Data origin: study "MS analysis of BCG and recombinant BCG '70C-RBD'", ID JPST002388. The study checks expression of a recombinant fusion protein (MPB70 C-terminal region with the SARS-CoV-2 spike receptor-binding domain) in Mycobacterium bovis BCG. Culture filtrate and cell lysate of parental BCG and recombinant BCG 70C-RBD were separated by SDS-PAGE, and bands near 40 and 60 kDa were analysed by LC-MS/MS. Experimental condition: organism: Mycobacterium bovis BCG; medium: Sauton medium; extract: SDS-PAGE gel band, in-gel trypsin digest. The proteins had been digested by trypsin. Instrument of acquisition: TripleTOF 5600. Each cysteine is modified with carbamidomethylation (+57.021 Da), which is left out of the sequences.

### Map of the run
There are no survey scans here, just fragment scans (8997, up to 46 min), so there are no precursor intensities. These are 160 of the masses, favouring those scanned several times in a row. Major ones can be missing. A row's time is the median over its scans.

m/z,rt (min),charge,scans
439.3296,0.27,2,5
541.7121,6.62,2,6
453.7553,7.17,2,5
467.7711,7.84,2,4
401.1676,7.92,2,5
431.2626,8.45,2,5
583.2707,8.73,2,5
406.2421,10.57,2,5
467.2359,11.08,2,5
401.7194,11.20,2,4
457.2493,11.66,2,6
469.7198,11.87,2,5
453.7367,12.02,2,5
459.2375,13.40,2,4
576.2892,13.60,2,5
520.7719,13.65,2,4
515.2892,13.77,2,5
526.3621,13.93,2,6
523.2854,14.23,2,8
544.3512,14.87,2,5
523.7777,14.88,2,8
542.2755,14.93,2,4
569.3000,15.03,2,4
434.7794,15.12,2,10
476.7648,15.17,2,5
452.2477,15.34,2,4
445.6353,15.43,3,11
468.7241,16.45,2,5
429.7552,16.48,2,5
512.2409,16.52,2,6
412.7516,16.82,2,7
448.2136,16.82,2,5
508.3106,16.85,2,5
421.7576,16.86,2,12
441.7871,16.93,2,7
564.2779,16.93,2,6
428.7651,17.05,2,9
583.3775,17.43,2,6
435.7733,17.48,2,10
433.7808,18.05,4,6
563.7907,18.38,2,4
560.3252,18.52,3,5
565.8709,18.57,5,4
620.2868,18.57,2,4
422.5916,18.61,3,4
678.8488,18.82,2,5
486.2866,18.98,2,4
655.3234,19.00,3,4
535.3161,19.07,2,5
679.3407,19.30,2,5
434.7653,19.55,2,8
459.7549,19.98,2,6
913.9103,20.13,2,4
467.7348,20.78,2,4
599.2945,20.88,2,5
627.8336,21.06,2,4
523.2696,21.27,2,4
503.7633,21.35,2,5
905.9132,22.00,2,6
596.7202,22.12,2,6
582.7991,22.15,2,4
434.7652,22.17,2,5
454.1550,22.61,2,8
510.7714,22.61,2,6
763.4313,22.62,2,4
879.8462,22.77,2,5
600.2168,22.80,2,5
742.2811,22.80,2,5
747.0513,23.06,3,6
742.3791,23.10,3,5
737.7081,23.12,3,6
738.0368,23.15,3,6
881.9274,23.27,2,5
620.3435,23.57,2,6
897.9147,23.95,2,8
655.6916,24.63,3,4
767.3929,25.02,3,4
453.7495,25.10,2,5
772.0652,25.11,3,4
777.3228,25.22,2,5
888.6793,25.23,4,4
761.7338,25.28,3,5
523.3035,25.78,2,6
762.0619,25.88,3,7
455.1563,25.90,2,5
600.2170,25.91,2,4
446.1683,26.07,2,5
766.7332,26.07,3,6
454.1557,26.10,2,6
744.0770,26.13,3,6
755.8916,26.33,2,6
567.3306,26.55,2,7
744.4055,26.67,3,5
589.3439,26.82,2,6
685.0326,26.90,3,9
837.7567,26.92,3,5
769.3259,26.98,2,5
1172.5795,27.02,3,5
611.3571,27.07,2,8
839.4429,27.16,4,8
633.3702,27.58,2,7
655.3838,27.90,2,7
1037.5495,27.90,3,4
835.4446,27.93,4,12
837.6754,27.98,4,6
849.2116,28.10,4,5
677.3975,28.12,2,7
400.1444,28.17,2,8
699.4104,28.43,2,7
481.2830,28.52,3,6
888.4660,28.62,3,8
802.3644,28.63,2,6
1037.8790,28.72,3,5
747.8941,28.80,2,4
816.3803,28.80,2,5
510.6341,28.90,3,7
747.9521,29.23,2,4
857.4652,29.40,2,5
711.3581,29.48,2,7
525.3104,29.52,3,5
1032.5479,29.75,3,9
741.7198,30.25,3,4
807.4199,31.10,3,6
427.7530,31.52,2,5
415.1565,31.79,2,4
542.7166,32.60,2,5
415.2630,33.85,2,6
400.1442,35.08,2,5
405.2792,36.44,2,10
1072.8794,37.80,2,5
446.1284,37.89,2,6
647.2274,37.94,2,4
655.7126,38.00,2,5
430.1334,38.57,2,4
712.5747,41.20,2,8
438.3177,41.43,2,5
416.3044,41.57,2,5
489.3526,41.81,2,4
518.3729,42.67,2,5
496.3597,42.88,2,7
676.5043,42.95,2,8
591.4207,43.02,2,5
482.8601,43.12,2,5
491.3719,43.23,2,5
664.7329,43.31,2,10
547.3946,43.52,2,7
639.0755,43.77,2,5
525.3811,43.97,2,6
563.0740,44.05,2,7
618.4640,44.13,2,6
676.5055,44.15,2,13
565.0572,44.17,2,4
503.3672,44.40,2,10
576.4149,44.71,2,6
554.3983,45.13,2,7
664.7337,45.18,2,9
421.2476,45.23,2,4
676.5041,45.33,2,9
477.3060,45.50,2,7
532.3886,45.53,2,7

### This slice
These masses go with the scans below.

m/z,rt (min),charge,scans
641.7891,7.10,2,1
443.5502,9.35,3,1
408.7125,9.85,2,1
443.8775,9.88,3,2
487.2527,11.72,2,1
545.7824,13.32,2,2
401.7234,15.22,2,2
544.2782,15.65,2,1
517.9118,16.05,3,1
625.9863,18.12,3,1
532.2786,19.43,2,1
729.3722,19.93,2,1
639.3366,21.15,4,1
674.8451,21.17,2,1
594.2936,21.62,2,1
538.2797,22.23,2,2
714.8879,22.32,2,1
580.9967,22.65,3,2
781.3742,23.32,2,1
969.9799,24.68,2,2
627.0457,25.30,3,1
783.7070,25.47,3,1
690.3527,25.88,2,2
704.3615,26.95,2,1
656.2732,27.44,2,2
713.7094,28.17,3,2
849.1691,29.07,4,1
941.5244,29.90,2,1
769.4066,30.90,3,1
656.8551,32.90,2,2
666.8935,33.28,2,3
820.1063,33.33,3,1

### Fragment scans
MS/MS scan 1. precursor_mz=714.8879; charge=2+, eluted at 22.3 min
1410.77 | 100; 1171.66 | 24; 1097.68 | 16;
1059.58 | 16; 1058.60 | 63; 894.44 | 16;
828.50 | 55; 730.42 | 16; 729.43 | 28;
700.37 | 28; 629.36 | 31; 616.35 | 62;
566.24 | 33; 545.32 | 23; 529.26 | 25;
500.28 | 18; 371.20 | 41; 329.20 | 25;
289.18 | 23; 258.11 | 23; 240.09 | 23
Best candidate: QEITEVIALQER
Reliability: 0.90
Assignments: 616.35 y(5), 729.43 y(6), 828.50 y(7), 1058.60 y(9), 258.11 b(2), 371.20 b(3)

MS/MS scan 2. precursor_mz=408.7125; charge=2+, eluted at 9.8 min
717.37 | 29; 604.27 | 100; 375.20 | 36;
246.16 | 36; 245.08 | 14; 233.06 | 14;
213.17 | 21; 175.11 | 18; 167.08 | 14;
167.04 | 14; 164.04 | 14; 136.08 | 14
Best candidate: VLNDEAR
Reliability: 0.99
Assignments: 246.16 y(2), 375.20 y(3), 604.27 y(5), 717.37 y(6)

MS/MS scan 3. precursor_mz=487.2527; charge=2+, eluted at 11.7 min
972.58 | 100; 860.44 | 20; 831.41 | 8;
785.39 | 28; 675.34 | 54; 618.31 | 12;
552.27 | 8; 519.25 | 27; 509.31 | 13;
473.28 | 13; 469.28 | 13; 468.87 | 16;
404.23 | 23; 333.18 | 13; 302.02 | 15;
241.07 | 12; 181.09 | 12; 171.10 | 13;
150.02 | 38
Best candidate: LGQGVDATGR
Reliability: 0.90
Assignments: 333.18 y(3), 404.23 y(4), 519.25 y(5), 675.34 y(7), 860.44 y(9), 785.39 y(8)-H2O, 552.27 b(6)-H2O

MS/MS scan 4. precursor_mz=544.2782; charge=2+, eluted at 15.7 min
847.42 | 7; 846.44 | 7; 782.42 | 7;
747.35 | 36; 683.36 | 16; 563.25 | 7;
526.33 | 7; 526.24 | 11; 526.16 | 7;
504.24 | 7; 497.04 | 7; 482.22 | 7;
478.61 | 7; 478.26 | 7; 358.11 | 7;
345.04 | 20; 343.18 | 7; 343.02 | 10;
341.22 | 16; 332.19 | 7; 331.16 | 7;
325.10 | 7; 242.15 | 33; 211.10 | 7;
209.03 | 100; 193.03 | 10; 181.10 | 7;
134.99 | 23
Best candidate: LQVPSPSM(+15.99)GR
Reliability: 0.35
Assignments: 563.25 y(5), 747.35 y(7), 242.15 b(2), 341.22 b(3), 782.42 y(8)-CH4SO

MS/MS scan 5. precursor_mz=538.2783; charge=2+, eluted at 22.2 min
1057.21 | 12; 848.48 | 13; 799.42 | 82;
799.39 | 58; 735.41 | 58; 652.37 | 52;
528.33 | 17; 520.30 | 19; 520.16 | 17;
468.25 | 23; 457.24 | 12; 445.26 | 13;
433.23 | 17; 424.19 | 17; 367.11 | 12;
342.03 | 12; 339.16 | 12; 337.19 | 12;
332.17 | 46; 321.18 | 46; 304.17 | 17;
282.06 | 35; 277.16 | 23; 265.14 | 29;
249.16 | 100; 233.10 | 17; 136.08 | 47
Best candidate: YLM(+15.99)ALFSSK
Reliability: 0.99
Assignments: 321.18 y(3), 468.25 y(4), 652.37 y(6), 277.16 b(2), 424.19 b(3), 735.41 y(7)-CH4SO, 249.16 a(2), 332.17 int. LM(+15.99)A, 136.08 Imm-Y

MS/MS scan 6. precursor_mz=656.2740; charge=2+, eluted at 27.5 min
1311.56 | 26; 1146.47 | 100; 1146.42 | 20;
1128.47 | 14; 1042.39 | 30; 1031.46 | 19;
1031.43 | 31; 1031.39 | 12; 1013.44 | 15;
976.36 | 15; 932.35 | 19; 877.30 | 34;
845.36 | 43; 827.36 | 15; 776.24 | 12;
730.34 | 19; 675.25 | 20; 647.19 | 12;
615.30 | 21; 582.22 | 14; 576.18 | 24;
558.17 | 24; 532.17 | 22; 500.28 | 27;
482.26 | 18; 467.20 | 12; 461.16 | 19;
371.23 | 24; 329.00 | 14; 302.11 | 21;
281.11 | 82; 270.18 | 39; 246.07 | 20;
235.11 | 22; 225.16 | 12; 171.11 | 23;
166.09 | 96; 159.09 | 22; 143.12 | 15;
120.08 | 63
Best candidate: AVVTEDDDWDF
Reliability: 0.99
Assignments: 166.09 y(1), 281.11 y(2), 467.20 y(3), 582.22 y(4), 171.11 b(2), 270.18 b(3), 371.23 b(4), 500.28 b(5), 615.30 b(6), 730.34 b(7), 845.36 b(8), 1031.43 b(9), 1146.47 b(10), 482.26 b(5)-H2O, 827.36 b(8)-H2O, 1128.47 b(10)-H2O, 143.12 a(2), 302.11 int. DW, 120.08 Imm-F, 159.09 Imm-W

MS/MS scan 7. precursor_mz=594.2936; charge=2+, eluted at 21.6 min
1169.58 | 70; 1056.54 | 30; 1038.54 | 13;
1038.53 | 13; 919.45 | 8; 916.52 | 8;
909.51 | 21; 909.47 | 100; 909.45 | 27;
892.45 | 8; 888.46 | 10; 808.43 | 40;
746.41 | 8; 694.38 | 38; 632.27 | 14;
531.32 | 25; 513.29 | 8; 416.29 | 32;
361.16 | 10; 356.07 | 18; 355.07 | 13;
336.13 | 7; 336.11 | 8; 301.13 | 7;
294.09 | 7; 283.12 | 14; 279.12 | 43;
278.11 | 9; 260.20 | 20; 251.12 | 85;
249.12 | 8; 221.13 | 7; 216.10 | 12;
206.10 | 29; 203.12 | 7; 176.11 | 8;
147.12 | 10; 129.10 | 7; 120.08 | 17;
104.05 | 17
Best candidate: MFTNYDGVLK
Reliability: 0.99
Assignments: 147.12 y(1), 260.20 y(2), 416.29 y(4), 531.32 y(5), 694.38 y(6), 808.43 y(7), 909.47 y(8), 1056.54 y(9), 279.12 b(2), 513.29 y(5)-H2O, 892.45 y(8)-NH3, 1038.53 y(9)-H2O, 251.12 a(2), 216.10 int. TN, 221.13 int. FT-CO, 249.12 int. FT, 104.05 Imm-M, 120.08 Imm-F

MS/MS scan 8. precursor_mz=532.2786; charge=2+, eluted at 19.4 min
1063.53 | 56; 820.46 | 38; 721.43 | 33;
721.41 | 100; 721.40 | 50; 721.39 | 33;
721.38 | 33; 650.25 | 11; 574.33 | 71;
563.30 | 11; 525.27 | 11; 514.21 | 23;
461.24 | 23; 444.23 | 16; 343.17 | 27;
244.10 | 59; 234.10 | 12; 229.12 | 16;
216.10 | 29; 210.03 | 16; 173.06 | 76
Best candidate: DGAVFLNTAR
Reliability: 0.99
Assignments: 461.24 y(4), 574.33 y(5), 721.40 y(6), 820.46 y(7), 173.06 b(2), 244.10 b(3), 343.17 b(4), 444.23 y(4)-NH3, 216.10 a(3)

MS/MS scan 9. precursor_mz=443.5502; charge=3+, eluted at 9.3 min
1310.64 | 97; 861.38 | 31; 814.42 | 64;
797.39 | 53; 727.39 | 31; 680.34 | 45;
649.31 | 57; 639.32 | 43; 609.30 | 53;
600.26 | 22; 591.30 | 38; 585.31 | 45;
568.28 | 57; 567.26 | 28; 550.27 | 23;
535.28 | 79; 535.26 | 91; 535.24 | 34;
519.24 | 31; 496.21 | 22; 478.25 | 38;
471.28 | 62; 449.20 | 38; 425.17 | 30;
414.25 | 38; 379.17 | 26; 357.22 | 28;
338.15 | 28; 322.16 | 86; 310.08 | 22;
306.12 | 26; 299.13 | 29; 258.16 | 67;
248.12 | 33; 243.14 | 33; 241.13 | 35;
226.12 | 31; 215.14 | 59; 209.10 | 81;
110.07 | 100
Best candidate: LEAHSAANGGVM(+15.99)R
Reliability: 0.90
Assignments: 478.25 y(4), 535.26 y(5), 649.31 y(6), 243.14 b(2), 226.12 b(4)^2, 609.30 b(6), 680.34 b(7), 258.16 y(2)-CH4SO, 414.25 y(4)-CH4SO, 585.31 y(6)-CH4SO, 727.39 y(8)-CH4SO, 814.42 y(9)-CH4SO, 861.38 y(9)-NH3, 535.24 y(11)-NH3^2, 591.30 b(6)-H2O, 215.14 a(2), 338.15 int. EAH, 110.07 Imm-H

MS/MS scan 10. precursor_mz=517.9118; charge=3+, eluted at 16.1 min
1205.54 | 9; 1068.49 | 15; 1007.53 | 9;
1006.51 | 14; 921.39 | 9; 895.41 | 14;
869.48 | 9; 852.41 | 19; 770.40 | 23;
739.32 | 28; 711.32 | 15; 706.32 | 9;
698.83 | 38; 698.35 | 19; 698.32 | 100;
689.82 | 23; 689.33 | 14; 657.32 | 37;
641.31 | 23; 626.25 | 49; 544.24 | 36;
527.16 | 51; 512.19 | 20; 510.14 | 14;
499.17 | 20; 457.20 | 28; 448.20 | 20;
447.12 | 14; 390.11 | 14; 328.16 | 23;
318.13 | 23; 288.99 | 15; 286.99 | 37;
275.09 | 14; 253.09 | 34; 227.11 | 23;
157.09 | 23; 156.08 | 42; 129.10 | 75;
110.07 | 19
Best candidate: GVNCDHVLISETAH
Reliability: 0.99
Assignments: 156.08 y(1), 227.11 y(2), 328.16 y(3), 457.20 y(4), 544.24 y(5), 657.32 y(6), 770.40 y(7), 869.48 y(8), 641.31 y(11)^2, 698.32 y(12)^2, 895.41 b(8), 448.20 b(8)^2, 698.83 b(13)^2, 689.82 b(13)-H2O^2, 129.10 a(2), 318.13 int. SET, 512.19 int. CDHV, 527.16 int. NCDH, 110.07 Imm-H

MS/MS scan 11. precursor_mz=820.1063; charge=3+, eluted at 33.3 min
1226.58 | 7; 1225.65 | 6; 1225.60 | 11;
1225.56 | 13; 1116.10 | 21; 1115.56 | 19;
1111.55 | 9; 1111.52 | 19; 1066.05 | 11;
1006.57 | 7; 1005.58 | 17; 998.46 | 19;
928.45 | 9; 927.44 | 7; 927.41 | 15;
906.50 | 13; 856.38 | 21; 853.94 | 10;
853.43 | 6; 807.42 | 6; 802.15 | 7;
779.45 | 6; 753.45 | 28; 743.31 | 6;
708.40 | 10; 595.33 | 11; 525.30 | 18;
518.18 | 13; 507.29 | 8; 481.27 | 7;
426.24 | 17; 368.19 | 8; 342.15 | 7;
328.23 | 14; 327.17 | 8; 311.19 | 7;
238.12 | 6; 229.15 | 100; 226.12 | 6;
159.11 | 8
Best candidate: TWDDPQIAALNPGVNLPGTAVVPL
Reliability: 0.90
Assignments: 229.15 y(2), 328.23 y(3), 753.45 y(8), 518.18 b(4), 743.31 b(6), 856.38 b(7), 927.41 b(8), 998.46 b(9), 1111.55 b(10), 1225.60 b(11), 327.17 int. PGTA, 481.27 int. PQIAA, 525.30 int. PGTAVV

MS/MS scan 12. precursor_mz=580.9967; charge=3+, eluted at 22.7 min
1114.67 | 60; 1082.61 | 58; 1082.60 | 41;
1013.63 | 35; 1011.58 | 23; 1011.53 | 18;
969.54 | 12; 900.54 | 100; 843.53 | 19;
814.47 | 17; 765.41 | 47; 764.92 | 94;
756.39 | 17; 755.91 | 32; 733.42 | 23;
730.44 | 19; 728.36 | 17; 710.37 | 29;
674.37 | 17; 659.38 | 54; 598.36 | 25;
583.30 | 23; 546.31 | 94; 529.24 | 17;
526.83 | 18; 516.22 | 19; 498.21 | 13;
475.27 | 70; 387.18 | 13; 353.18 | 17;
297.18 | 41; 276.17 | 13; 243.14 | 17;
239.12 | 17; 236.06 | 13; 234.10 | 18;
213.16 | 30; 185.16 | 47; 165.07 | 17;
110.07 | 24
Best candidate: LVYGGHTIGLALAQATR
Reliability: 0.99
Assignments: 276.17 y(2), 475.27 y(4), 546.31 y(5), 659.38 y(6), 900.54 y(9), 1013.63 y(10), 1114.67 y(11), 764.92 y(15)^2, 814.47 y(16)^2, 213.16 b(2), 1011.58 b(10), 1082.60 b(11), 598.36 b(12)^2, 733.42 b(15)^2, 674.37 y(14)-H2O^2, 755.91 y(15)-H2O^2, 756.39 y(15)-NH3^2, 710.37 b(7)-H2O, 185.16 a(2), 239.12 int. HT, 110.07 Imm-H

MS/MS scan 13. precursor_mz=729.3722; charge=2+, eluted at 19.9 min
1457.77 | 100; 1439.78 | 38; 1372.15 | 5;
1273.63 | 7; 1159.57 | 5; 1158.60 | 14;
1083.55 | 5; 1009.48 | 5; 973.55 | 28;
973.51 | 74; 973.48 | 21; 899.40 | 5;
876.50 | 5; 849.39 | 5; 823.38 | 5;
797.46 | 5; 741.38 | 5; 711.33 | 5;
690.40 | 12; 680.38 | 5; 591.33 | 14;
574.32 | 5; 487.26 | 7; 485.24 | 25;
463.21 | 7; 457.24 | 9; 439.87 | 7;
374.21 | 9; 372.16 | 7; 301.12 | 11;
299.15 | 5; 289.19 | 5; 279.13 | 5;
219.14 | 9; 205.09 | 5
Best candidate: IADGQPGEVTMALR
Reliability: 0.90
Assignments: 591.33 y(5), 690.40 y(6), 973.51 y(9), 487.26 y(9)^2, 1158.60 y(11), 1273.63 y(12), 485.24 b(5), 1083.55 y(10)-H2O, 457.24 a(5), 301.12 int. DGQ

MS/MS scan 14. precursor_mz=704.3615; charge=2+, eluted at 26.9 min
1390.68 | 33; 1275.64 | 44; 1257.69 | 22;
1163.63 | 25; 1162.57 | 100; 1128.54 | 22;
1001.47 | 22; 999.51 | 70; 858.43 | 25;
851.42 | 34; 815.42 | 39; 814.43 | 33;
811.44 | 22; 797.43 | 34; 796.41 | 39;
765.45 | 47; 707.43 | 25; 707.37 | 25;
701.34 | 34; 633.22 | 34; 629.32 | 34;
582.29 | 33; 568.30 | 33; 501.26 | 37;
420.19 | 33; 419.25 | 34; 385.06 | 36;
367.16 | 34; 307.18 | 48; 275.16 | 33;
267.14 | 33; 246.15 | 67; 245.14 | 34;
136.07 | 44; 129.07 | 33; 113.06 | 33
Best candidate: no peptide assigned

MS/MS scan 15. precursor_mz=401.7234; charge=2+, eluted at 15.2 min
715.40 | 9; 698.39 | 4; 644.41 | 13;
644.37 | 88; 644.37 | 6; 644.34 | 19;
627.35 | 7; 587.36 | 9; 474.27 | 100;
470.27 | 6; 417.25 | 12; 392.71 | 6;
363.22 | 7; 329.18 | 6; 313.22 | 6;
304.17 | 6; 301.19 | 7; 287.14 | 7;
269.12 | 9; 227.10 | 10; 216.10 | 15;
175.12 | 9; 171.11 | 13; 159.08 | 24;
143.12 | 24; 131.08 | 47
Best candidate: SAGLGLER
Reliability: 0.99
Assignments: 175.12 y(1), 304.17 y(2), 417.25 y(3), 474.27 y(4), 587.36 y(5), 644.37 y(6), 715.40 y(7), 159.08 b(2), 216.10 b(3), 329.18 b(4), 287.14 y(2)-NH3, 627.35 y(6)-NH3, 698.39 y(7)-NH3, 131.08 a(2), 392.71 p-H2O^2, 143.12 int. GL-CO, 171.11 int. GL

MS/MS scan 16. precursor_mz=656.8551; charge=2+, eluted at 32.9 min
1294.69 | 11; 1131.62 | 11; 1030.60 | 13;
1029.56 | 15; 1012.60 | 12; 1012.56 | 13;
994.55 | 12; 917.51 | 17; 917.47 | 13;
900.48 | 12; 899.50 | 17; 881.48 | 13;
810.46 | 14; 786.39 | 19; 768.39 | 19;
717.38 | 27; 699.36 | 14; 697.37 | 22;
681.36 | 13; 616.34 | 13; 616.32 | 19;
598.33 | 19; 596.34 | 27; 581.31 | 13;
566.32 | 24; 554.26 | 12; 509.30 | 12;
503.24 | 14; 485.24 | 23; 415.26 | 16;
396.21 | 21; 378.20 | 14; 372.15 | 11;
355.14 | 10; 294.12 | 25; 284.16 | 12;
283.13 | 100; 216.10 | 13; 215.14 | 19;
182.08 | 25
Best candidate: TNSSLLTSILTY
Reliability: 0.99
Assignments: 182.08 y(1), 283.13 y(2), 396.21 y(3), 509.30 y(4), 596.34 y(5), 697.37 y(6), 810.46 y(7), 216.10 b(2), 503.24 b(5), 616.32 b(6), 717.38 b(7), 917.51 b(9), 1131.62 b(11), 378.20 y(3)-H2O, 372.15 b(4)-H2O, 485.24 b(5)-H2O, 598.33 b(6)-H2O, 699.36 b(7)-H2O, 786.39 b(8)-H2O, 899.50 b(9)-H2O, 900.48 b(9)-NH3, 1012.56 b(10)-H2O, 215.14 int. LT

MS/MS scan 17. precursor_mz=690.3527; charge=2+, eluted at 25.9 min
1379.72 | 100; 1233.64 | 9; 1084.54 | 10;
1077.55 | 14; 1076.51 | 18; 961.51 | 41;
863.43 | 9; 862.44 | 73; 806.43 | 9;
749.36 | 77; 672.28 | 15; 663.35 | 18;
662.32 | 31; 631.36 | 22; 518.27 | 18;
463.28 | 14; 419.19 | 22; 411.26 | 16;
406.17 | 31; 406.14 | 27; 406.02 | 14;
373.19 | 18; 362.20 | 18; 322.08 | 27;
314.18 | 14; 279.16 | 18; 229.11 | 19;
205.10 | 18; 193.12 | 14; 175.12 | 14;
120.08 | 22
Best candidate: FGVDVISPFQDR
Reliability: 0.99
Assignments: 175.12 y(1), 662.32 y(5), 749.36 y(6), 862.44 y(7), 961.51 y(8), 205.10 b(2), 419.19 b(4), 518.27 b(5), 631.36 b(6)

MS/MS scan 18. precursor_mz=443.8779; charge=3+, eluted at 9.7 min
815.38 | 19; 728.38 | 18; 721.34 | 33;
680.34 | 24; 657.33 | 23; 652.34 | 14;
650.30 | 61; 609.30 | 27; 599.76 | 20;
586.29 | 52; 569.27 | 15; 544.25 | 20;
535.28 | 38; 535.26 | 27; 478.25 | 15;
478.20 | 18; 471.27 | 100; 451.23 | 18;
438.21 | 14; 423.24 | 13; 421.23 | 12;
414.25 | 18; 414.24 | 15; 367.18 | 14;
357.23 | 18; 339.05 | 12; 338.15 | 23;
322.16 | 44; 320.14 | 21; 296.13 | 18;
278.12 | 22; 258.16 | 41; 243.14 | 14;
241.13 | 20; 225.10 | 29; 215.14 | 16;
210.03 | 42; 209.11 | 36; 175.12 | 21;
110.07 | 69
Compared with scan 9, this peptide measures about 0.98 Da heavier. Shared peaks include that scan's b(2), b(6), b(7) and y(4). Moved by the same mass: scan 9's y(6) to 650.30.
Best candidate: LEAHSAAN(+0.98)GGVM(+15.99)R
Reliability: 0.99
Assignments: 175.12 y(1), 322.16 y(2), 421.23 y(3), 478.25 y(4), 535.28 y(5), 650.30 y(6), 721.34 y(7), 544.25 y(11)^2, 243.14 b(2), 451.23 b(4), 609.30 b(6), 680.34 b(7), 258.16 y(2)-CH4SO, 357.23 y(3)-CH4SO, 471.27 y(5)-CH4SO, 728.38 y(8)-CH4SO, 535.26 y(11)-H2O^2, 599.76 y(12)-H2O^2, 215.14 a(2), 438.21 p-NH3^3, 209.11 int. AH, 225.10 int. HS, 320.14 int. EAH-H2O, 338.15 int. EAH, 367.18 int. AHSA, 110.07 Imm-H

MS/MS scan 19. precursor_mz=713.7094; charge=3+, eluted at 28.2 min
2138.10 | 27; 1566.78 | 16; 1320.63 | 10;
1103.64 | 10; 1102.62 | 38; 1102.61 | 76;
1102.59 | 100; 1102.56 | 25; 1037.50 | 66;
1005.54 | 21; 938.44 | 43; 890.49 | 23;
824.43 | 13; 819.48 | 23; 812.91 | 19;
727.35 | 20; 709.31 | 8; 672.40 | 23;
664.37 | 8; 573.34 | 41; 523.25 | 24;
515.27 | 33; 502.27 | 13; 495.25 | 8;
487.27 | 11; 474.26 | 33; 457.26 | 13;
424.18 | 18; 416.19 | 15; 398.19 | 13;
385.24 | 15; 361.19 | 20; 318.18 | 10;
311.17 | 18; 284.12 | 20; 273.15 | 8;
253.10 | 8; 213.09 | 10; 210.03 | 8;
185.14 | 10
Best candidate: WTQVPDPNVPDAFVVIADR
Reliability: 0.90
Assignments: 361.19 y(3), 474.26 y(4), 573.34 y(5), 672.40 y(6), 819.48 y(7), 890.49 y(8), 1005.54 y(9), 1102.59 y(10), 812.91 y(15)^2, 416.19 b(3), 515.27 b(4), 727.35 b(6), 938.44 b(8), 1037.50 b(9), 1320.63 b(12), 1566.78 b(14), 398.19 b(3)-H2O, 487.27 a(4), 311.17 int. PNV, 424.18 int. PDPN, 523.25 int. PDPNV

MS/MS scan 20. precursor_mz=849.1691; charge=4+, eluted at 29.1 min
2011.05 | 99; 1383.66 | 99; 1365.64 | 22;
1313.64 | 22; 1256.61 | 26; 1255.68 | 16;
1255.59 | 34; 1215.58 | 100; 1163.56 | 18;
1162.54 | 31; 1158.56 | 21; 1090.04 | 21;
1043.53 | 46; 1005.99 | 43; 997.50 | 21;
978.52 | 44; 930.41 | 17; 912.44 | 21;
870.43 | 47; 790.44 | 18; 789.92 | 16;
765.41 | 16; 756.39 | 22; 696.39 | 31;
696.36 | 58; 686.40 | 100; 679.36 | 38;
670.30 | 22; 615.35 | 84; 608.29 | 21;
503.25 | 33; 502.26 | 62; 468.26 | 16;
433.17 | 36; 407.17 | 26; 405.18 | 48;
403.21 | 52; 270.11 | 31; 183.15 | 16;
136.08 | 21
Best candidate: TPANQAISM(+15.99)IDGPAPDGYPIINYEYAIVNNR
Reliability: 0.90
Assignments: 403.21 y(3), 615.35 y(5), 686.40 y(6), 1255.59 y(10), 789.92 y(13)^2, 1005.99 y(17)^2, 1090.04 y(19)^2, 696.36 b(7), 1043.53 b(10), 1158.56 b(11), 1215.58 b(12), 1383.66 b(14), 997.50 y(17)-NH3^2, 912.44 b(9)-H2O, 1365.64 b(14)-H2O, 433.17 int. PDGY, 136.08 Imm-Y

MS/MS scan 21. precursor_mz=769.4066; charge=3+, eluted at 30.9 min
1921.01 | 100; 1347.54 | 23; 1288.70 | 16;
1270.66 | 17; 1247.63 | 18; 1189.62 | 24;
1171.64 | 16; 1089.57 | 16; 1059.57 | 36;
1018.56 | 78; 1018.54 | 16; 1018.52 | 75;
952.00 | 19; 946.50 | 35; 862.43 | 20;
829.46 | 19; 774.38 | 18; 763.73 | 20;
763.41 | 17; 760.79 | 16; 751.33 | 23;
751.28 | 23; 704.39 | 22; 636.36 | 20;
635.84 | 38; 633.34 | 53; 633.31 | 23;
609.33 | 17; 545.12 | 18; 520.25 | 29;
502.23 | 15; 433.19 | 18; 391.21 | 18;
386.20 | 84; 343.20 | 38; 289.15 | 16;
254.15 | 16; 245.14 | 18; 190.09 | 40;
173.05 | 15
Best candidate: TAAFEIVDVLGTAPDVHALPVGN
Reliability: 0.90
Assignments: 190.09 y(2), 289.15 y(3), 386.20 y(4), 1018.54 y(10), 1089.57 y(11), 1247.63 y(13), 633.31 b(6), 946.50 b(9), 1059.57 b(10), 1288.70 b(13), 1921.01 b(19), 502.23 b(5)-H2O, 1270.66 b(13)-H2O, 952.00 b(19)-H2O^2, 763.41 p-H2O^3, 763.73 p-NH3^3, 343.20 int. LGTA, 520.25 int. PDVHA, 633.34 int. PDVHAL

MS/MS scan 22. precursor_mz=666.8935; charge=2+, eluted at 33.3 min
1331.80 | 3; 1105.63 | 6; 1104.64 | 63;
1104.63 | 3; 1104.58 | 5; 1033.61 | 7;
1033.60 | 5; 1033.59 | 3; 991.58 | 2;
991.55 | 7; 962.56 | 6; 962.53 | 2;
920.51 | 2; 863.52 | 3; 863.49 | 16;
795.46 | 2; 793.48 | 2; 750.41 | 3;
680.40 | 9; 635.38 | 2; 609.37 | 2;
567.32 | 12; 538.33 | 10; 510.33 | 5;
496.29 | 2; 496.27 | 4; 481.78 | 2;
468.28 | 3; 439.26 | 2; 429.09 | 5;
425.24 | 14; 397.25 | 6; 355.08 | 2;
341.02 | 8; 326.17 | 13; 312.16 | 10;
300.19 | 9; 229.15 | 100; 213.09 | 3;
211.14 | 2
Best candidate: IPDVLPLDVAAPL
Reliability: 0.99
Assignments: 229.15 y(2), 300.19 y(3), 795.46 y(8), 211.14 b(2), 326.17 b(3), 425.24 b(4), 538.33 b(5), 635.38 b(6), 863.49 b(8), 962.56 b(9), 1033.59 b(10), 1104.63 b(11), 567.32 y(6)-H2O, 680.40 y(7)-H2O, 397.25 a(4), 510.33 a(5), 213.09 int. PD, 312.16 int. PDV, 439.26 int. LPLD

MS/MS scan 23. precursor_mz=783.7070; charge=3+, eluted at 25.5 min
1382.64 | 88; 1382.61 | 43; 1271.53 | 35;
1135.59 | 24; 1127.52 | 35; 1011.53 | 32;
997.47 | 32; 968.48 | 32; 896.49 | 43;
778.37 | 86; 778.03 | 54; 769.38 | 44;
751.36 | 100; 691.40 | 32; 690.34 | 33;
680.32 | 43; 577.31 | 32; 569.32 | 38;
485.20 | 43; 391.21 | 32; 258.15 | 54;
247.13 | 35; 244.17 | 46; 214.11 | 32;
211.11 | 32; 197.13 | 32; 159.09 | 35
Best candidate: SLGVYAVNYPASNDFASSDFPK
Reliability: 0.90
Assignments: 244.17 y(2), 680.32 y(6), 751.36 y(7), 1127.52 y(10), 1382.61 y(13), 258.15 b(3), 1135.59 b(11), 778.03 p-NH3^3, 485.20 int. PASND, 778.37 p-NH3^3+i

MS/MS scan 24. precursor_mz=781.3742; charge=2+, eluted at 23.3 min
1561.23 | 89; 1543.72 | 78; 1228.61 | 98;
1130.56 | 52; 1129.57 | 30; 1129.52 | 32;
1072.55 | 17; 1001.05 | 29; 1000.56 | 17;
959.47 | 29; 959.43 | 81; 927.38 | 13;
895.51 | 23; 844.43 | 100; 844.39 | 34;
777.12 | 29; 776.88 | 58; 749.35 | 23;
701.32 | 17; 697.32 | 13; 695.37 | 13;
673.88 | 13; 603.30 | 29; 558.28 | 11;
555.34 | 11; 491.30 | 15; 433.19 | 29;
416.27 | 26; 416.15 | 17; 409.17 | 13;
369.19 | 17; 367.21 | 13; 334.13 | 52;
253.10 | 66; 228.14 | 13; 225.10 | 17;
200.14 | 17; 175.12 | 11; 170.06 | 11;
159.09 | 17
Best candidate: WM(+15.99)VGIDPESDGLAR
Reliability: 0.99
Assignments: 175.12 y(1), 416.27 y(4), 844.43 y(8), 959.43 y(9), 1072.55 y(10), 1129.57 y(11), 1228.61 y(12), 334.13 b(2), 433.19 b(3), 603.30 b(5), 159.09 a(1)

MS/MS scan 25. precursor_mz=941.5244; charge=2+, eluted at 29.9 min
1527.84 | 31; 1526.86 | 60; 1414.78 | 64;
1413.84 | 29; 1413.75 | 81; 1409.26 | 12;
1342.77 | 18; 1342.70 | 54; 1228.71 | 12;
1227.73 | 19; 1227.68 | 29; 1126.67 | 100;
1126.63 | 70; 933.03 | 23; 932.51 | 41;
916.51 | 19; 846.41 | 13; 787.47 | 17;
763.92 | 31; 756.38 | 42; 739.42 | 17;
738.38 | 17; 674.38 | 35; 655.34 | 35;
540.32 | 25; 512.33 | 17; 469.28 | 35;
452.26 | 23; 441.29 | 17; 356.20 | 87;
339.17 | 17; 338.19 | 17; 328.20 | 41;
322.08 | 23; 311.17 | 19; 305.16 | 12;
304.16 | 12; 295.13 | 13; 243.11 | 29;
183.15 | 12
Best candidate: GNAIIADTPLELSALVER
Reliability: 0.99
Assignments: 304.16 y(2), 674.38 y(6), 787.47 y(7), 916.51 y(8), 1126.63 y(10), 1227.68 y(11), 1342.70 y(12), 1413.75 y(13), 1526.86 y(14), 763.92 y(14)^2, 243.11 b(3), 356.20 b(4), 469.28 b(5), 540.32 b(6), 655.34 b(7), 756.38 b(8), 338.19 b(4)-H2O, 339.17 b(4)-NH3, 452.26 b(5)-NH3, 738.38 b(8)-H2O, 328.20 a(4), 932.51 p-H2O^2

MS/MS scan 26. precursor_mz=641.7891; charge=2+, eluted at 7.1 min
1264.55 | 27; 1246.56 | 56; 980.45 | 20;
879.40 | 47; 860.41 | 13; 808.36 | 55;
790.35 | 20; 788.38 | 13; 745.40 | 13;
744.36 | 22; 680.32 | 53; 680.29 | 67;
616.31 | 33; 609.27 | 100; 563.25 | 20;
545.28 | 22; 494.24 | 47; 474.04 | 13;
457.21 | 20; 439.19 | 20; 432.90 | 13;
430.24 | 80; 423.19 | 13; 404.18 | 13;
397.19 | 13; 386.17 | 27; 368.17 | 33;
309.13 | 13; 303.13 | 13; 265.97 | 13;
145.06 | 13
Best candidate: ASGSTAQAN(+0.98)AM(+15.99)TR
Reliability: 0.99
Assignments: 494.24 y(4), 609.27 y(5), 680.29 y(6), 808.36 y(7), 879.40 y(8), 980.45 y(9), 303.13 b(4), 404.18 b(5), 430.24 y(4)-CH4SO, 616.31 y(6)-CH4SO, 790.35 y(7)-H2O, 386.17 b(5)-H2O, 457.21 b(6)-H2O, 145.06 int. SG

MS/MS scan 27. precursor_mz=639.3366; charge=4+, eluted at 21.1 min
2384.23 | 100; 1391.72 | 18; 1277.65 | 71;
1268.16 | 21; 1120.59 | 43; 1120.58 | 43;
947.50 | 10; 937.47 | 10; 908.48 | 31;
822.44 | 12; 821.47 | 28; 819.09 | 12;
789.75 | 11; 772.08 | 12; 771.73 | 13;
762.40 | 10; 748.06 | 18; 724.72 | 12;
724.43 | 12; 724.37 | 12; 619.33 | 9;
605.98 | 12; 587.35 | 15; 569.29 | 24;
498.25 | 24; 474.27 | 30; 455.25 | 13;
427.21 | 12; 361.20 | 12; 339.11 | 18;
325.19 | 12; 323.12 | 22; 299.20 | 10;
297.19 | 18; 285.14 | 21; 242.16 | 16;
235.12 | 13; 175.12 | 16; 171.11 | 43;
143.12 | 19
Best candidate: VAAAAAFHPGGLVANSPDSPHLLADR
Reliability: 0.99
Assignments: 175.12 y(1), 474.27 y(4), 587.35 y(5), 821.47 y(7), 908.48 y(8), 1120.58 y(10), 605.98 y(18)^3, 724.37 y(21)^3, 748.06 y(22)^3, 771.73 y(23)^3, 2384.23 y(24), 819.09 y(25)^3, 171.11 b(2), 455.25 b(6), 822.44 y(16)-H2O^2, 361.20 b(8)-H2O^2, 143.12 a(2), 235.12 int. HP, 325.19 int. PGGL

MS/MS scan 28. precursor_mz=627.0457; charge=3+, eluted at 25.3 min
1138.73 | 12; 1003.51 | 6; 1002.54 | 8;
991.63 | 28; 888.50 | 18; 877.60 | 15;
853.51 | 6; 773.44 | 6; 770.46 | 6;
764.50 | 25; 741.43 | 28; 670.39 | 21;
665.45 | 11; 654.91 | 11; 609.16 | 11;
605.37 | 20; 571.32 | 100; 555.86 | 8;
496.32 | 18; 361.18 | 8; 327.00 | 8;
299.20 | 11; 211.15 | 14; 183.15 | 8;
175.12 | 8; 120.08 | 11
Best candidate: VGVAKPIVINFAVPIADR
Reliability: 0.90
Assignments: 361.18 y(3), 571.32 y(5), 670.39 y(6), 741.43 y(7), 888.50 y(8), 1002.54 y(9), 764.50 b(8), 877.60 b(9), 991.63 b(10), 496.32 b(10)^2, 605.37 b(12)^2, 654.91 b(13)^2, 853.51 y(16)-NH3^2, 120.08 Imm-F

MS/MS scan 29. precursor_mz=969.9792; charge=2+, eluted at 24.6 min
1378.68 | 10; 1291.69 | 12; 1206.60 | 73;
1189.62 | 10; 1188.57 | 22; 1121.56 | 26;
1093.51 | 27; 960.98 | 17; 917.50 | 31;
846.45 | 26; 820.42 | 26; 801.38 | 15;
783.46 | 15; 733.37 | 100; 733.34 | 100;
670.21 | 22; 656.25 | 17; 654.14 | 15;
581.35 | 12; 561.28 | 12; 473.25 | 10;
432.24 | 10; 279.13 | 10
Best candidate: SLSDSASGLGFAIPVNEM(+15.99)K
Reliability: 0.90
Assignments: 733.34 y(6), 846.45 y(7), 1121.56 y(10), 1291.69 y(12), 1378.68 y(13), 1093.51 b(12), 1206.60 b(13), 960.98 p-H2O^2

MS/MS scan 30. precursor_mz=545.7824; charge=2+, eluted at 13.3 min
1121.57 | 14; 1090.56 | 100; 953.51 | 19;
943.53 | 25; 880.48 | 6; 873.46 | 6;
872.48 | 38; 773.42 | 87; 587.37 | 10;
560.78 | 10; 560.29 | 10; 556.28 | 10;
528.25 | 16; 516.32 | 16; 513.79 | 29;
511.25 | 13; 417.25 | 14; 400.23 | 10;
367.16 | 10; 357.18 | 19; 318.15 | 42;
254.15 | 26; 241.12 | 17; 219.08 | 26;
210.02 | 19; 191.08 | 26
Best candidate: M(+15.99)AVDAAVQAAK
Reliability: 0.99
Assignments: 417.25 y(4), 516.32 y(5), 773.42 y(8), 943.53 y(10), 219.08 b(2), 318.15 b(3), 400.23 y(4)-NH3, 254.15 b(3)-CH4SO, 511.25 b(6)-CH4SO, 191.08 a(2), 1090.56 p

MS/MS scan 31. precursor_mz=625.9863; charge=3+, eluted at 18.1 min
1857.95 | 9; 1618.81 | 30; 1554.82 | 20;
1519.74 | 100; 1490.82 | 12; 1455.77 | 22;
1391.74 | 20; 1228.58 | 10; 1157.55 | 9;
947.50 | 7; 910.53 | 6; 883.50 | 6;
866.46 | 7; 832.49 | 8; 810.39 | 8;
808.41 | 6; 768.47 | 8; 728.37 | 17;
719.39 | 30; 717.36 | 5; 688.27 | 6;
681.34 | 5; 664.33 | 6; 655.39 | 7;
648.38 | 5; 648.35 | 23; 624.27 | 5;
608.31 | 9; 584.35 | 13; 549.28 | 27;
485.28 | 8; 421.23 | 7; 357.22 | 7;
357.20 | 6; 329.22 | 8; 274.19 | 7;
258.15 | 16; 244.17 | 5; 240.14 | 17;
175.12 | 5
Best candidate: GSLVGM(+15.99)RPDDLAVQM(+15.99)VR
Reliability: 0.99
Assignments: 175.12 y(1), 274.19 y(2), 549.28 y(4), 648.35 y(5), 719.39 y(6), 832.49 y(7), 947.50 y(8), 1519.74 y(13), 1618.81 y(14), 866.46 y(15)^2, 258.15 b(3), 717.36 b(7), 1157.55 b(11), 1228.58 b(12), 664.33 b(13)^2, 728.37 b(14)^2, 357.22 y(3)-CH4SO, 485.28 y(4)-CH4SO, 584.35 y(5)-CH4SO, 655.39 y(6)-CH4SO, 768.47 y(7)-CH4SO, 883.50 y(8)-CH4SO, 240.14 b(3)-H2O

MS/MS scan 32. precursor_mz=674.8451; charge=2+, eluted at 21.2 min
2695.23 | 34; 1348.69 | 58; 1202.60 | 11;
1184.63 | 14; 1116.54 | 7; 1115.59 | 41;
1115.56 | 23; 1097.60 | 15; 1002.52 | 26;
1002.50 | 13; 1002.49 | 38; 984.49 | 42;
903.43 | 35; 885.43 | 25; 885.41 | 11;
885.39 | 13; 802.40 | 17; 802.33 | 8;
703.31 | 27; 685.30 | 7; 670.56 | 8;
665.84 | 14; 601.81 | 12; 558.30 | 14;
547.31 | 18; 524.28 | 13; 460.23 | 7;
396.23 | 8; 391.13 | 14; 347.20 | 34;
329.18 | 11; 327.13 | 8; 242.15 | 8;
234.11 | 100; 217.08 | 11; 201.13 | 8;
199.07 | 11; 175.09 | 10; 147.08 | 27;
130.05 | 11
Best candidate: LGAAM(+15.99)GADVTVLSQ
Reliability: 0.99
Assignments: 147.08 y(1), 234.11 y(2), 347.20 y(3), 547.31 y(5), 242.15 b(3), 460.23 b(5), 703.31 b(8), 903.43 b(10), 1002.49 b(11), 1115.56 b(12), 1202.60 b(13), 130.05 y(1)-NH3, 217.08 y(2)-NH3, 329.18 y(3)-H2O, 524.28 b(7)-CH4SO, 685.30 b(8)-H2O, 885.41 b(10)-H2O, 984.49 b(11)-H2O, 665.84 p-H2O^2, 1348.69 p, 391.13 int. M(+15.99)GAD

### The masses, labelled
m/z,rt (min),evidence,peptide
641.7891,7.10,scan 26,ASGSTAQAN(+0.98)AM(+15.99)TR
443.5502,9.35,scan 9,LEAHSAANGGVM(+15.99)R
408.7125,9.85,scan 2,VLNDEAR
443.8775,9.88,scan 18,LEAHSAAN(+0.98)GGVM(+15.99)R
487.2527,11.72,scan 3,LGQGVDATGR
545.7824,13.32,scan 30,M(+15.99)AVDAAVQAAK
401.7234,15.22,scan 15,SAGLGLER
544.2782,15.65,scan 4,LQVPSPSM(+15.99)GR (only a guess)
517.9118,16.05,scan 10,GVNCDHVLISETAH
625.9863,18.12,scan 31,GSLVGM(+15.99)RPDDLAVQM(+15.99)VR
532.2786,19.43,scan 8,DGAVFLNTAR
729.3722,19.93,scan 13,IADGQPGEVTMALR
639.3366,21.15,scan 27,VAAAAAFHPGGLVANSPDSPHLLADR
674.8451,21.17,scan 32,LGAAM(+15.99)GADVTVLSQ
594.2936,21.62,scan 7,MFTNYDGVLK
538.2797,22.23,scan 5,YLM(+15.99)ALFSSK
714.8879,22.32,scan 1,QEITEVIALQER
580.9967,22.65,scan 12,LVYGGHTIGLALAQATR
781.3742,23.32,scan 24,WM(+15.99)VGIDPESDGLAR
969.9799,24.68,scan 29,SLSDSASGLGFAIPVNEM(+15.99)K
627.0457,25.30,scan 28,VGVAKPIVINFAVPIADR
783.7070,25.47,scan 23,SLGVYAVNYPASNDFASSDFPK
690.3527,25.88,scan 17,FGVDVISPFQDR
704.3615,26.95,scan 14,unlabelled
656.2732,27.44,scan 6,AVVTEDDDWDF
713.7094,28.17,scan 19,WTQVPDPNVPDAFVVIADR
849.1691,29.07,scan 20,TPANQAISM(+15.99)IDGPAPDGYPIINYEYAIVNNR
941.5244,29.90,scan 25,GNAIIADTPLELSALVER
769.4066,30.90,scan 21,TAAFEIVDVLGTAPDVHALPVGN
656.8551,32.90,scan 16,TNSSLLTSILTY
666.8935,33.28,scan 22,IPDVLPLDVAAPL
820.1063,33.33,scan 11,TWDDPQIAALNPGVNLPGTAVVPL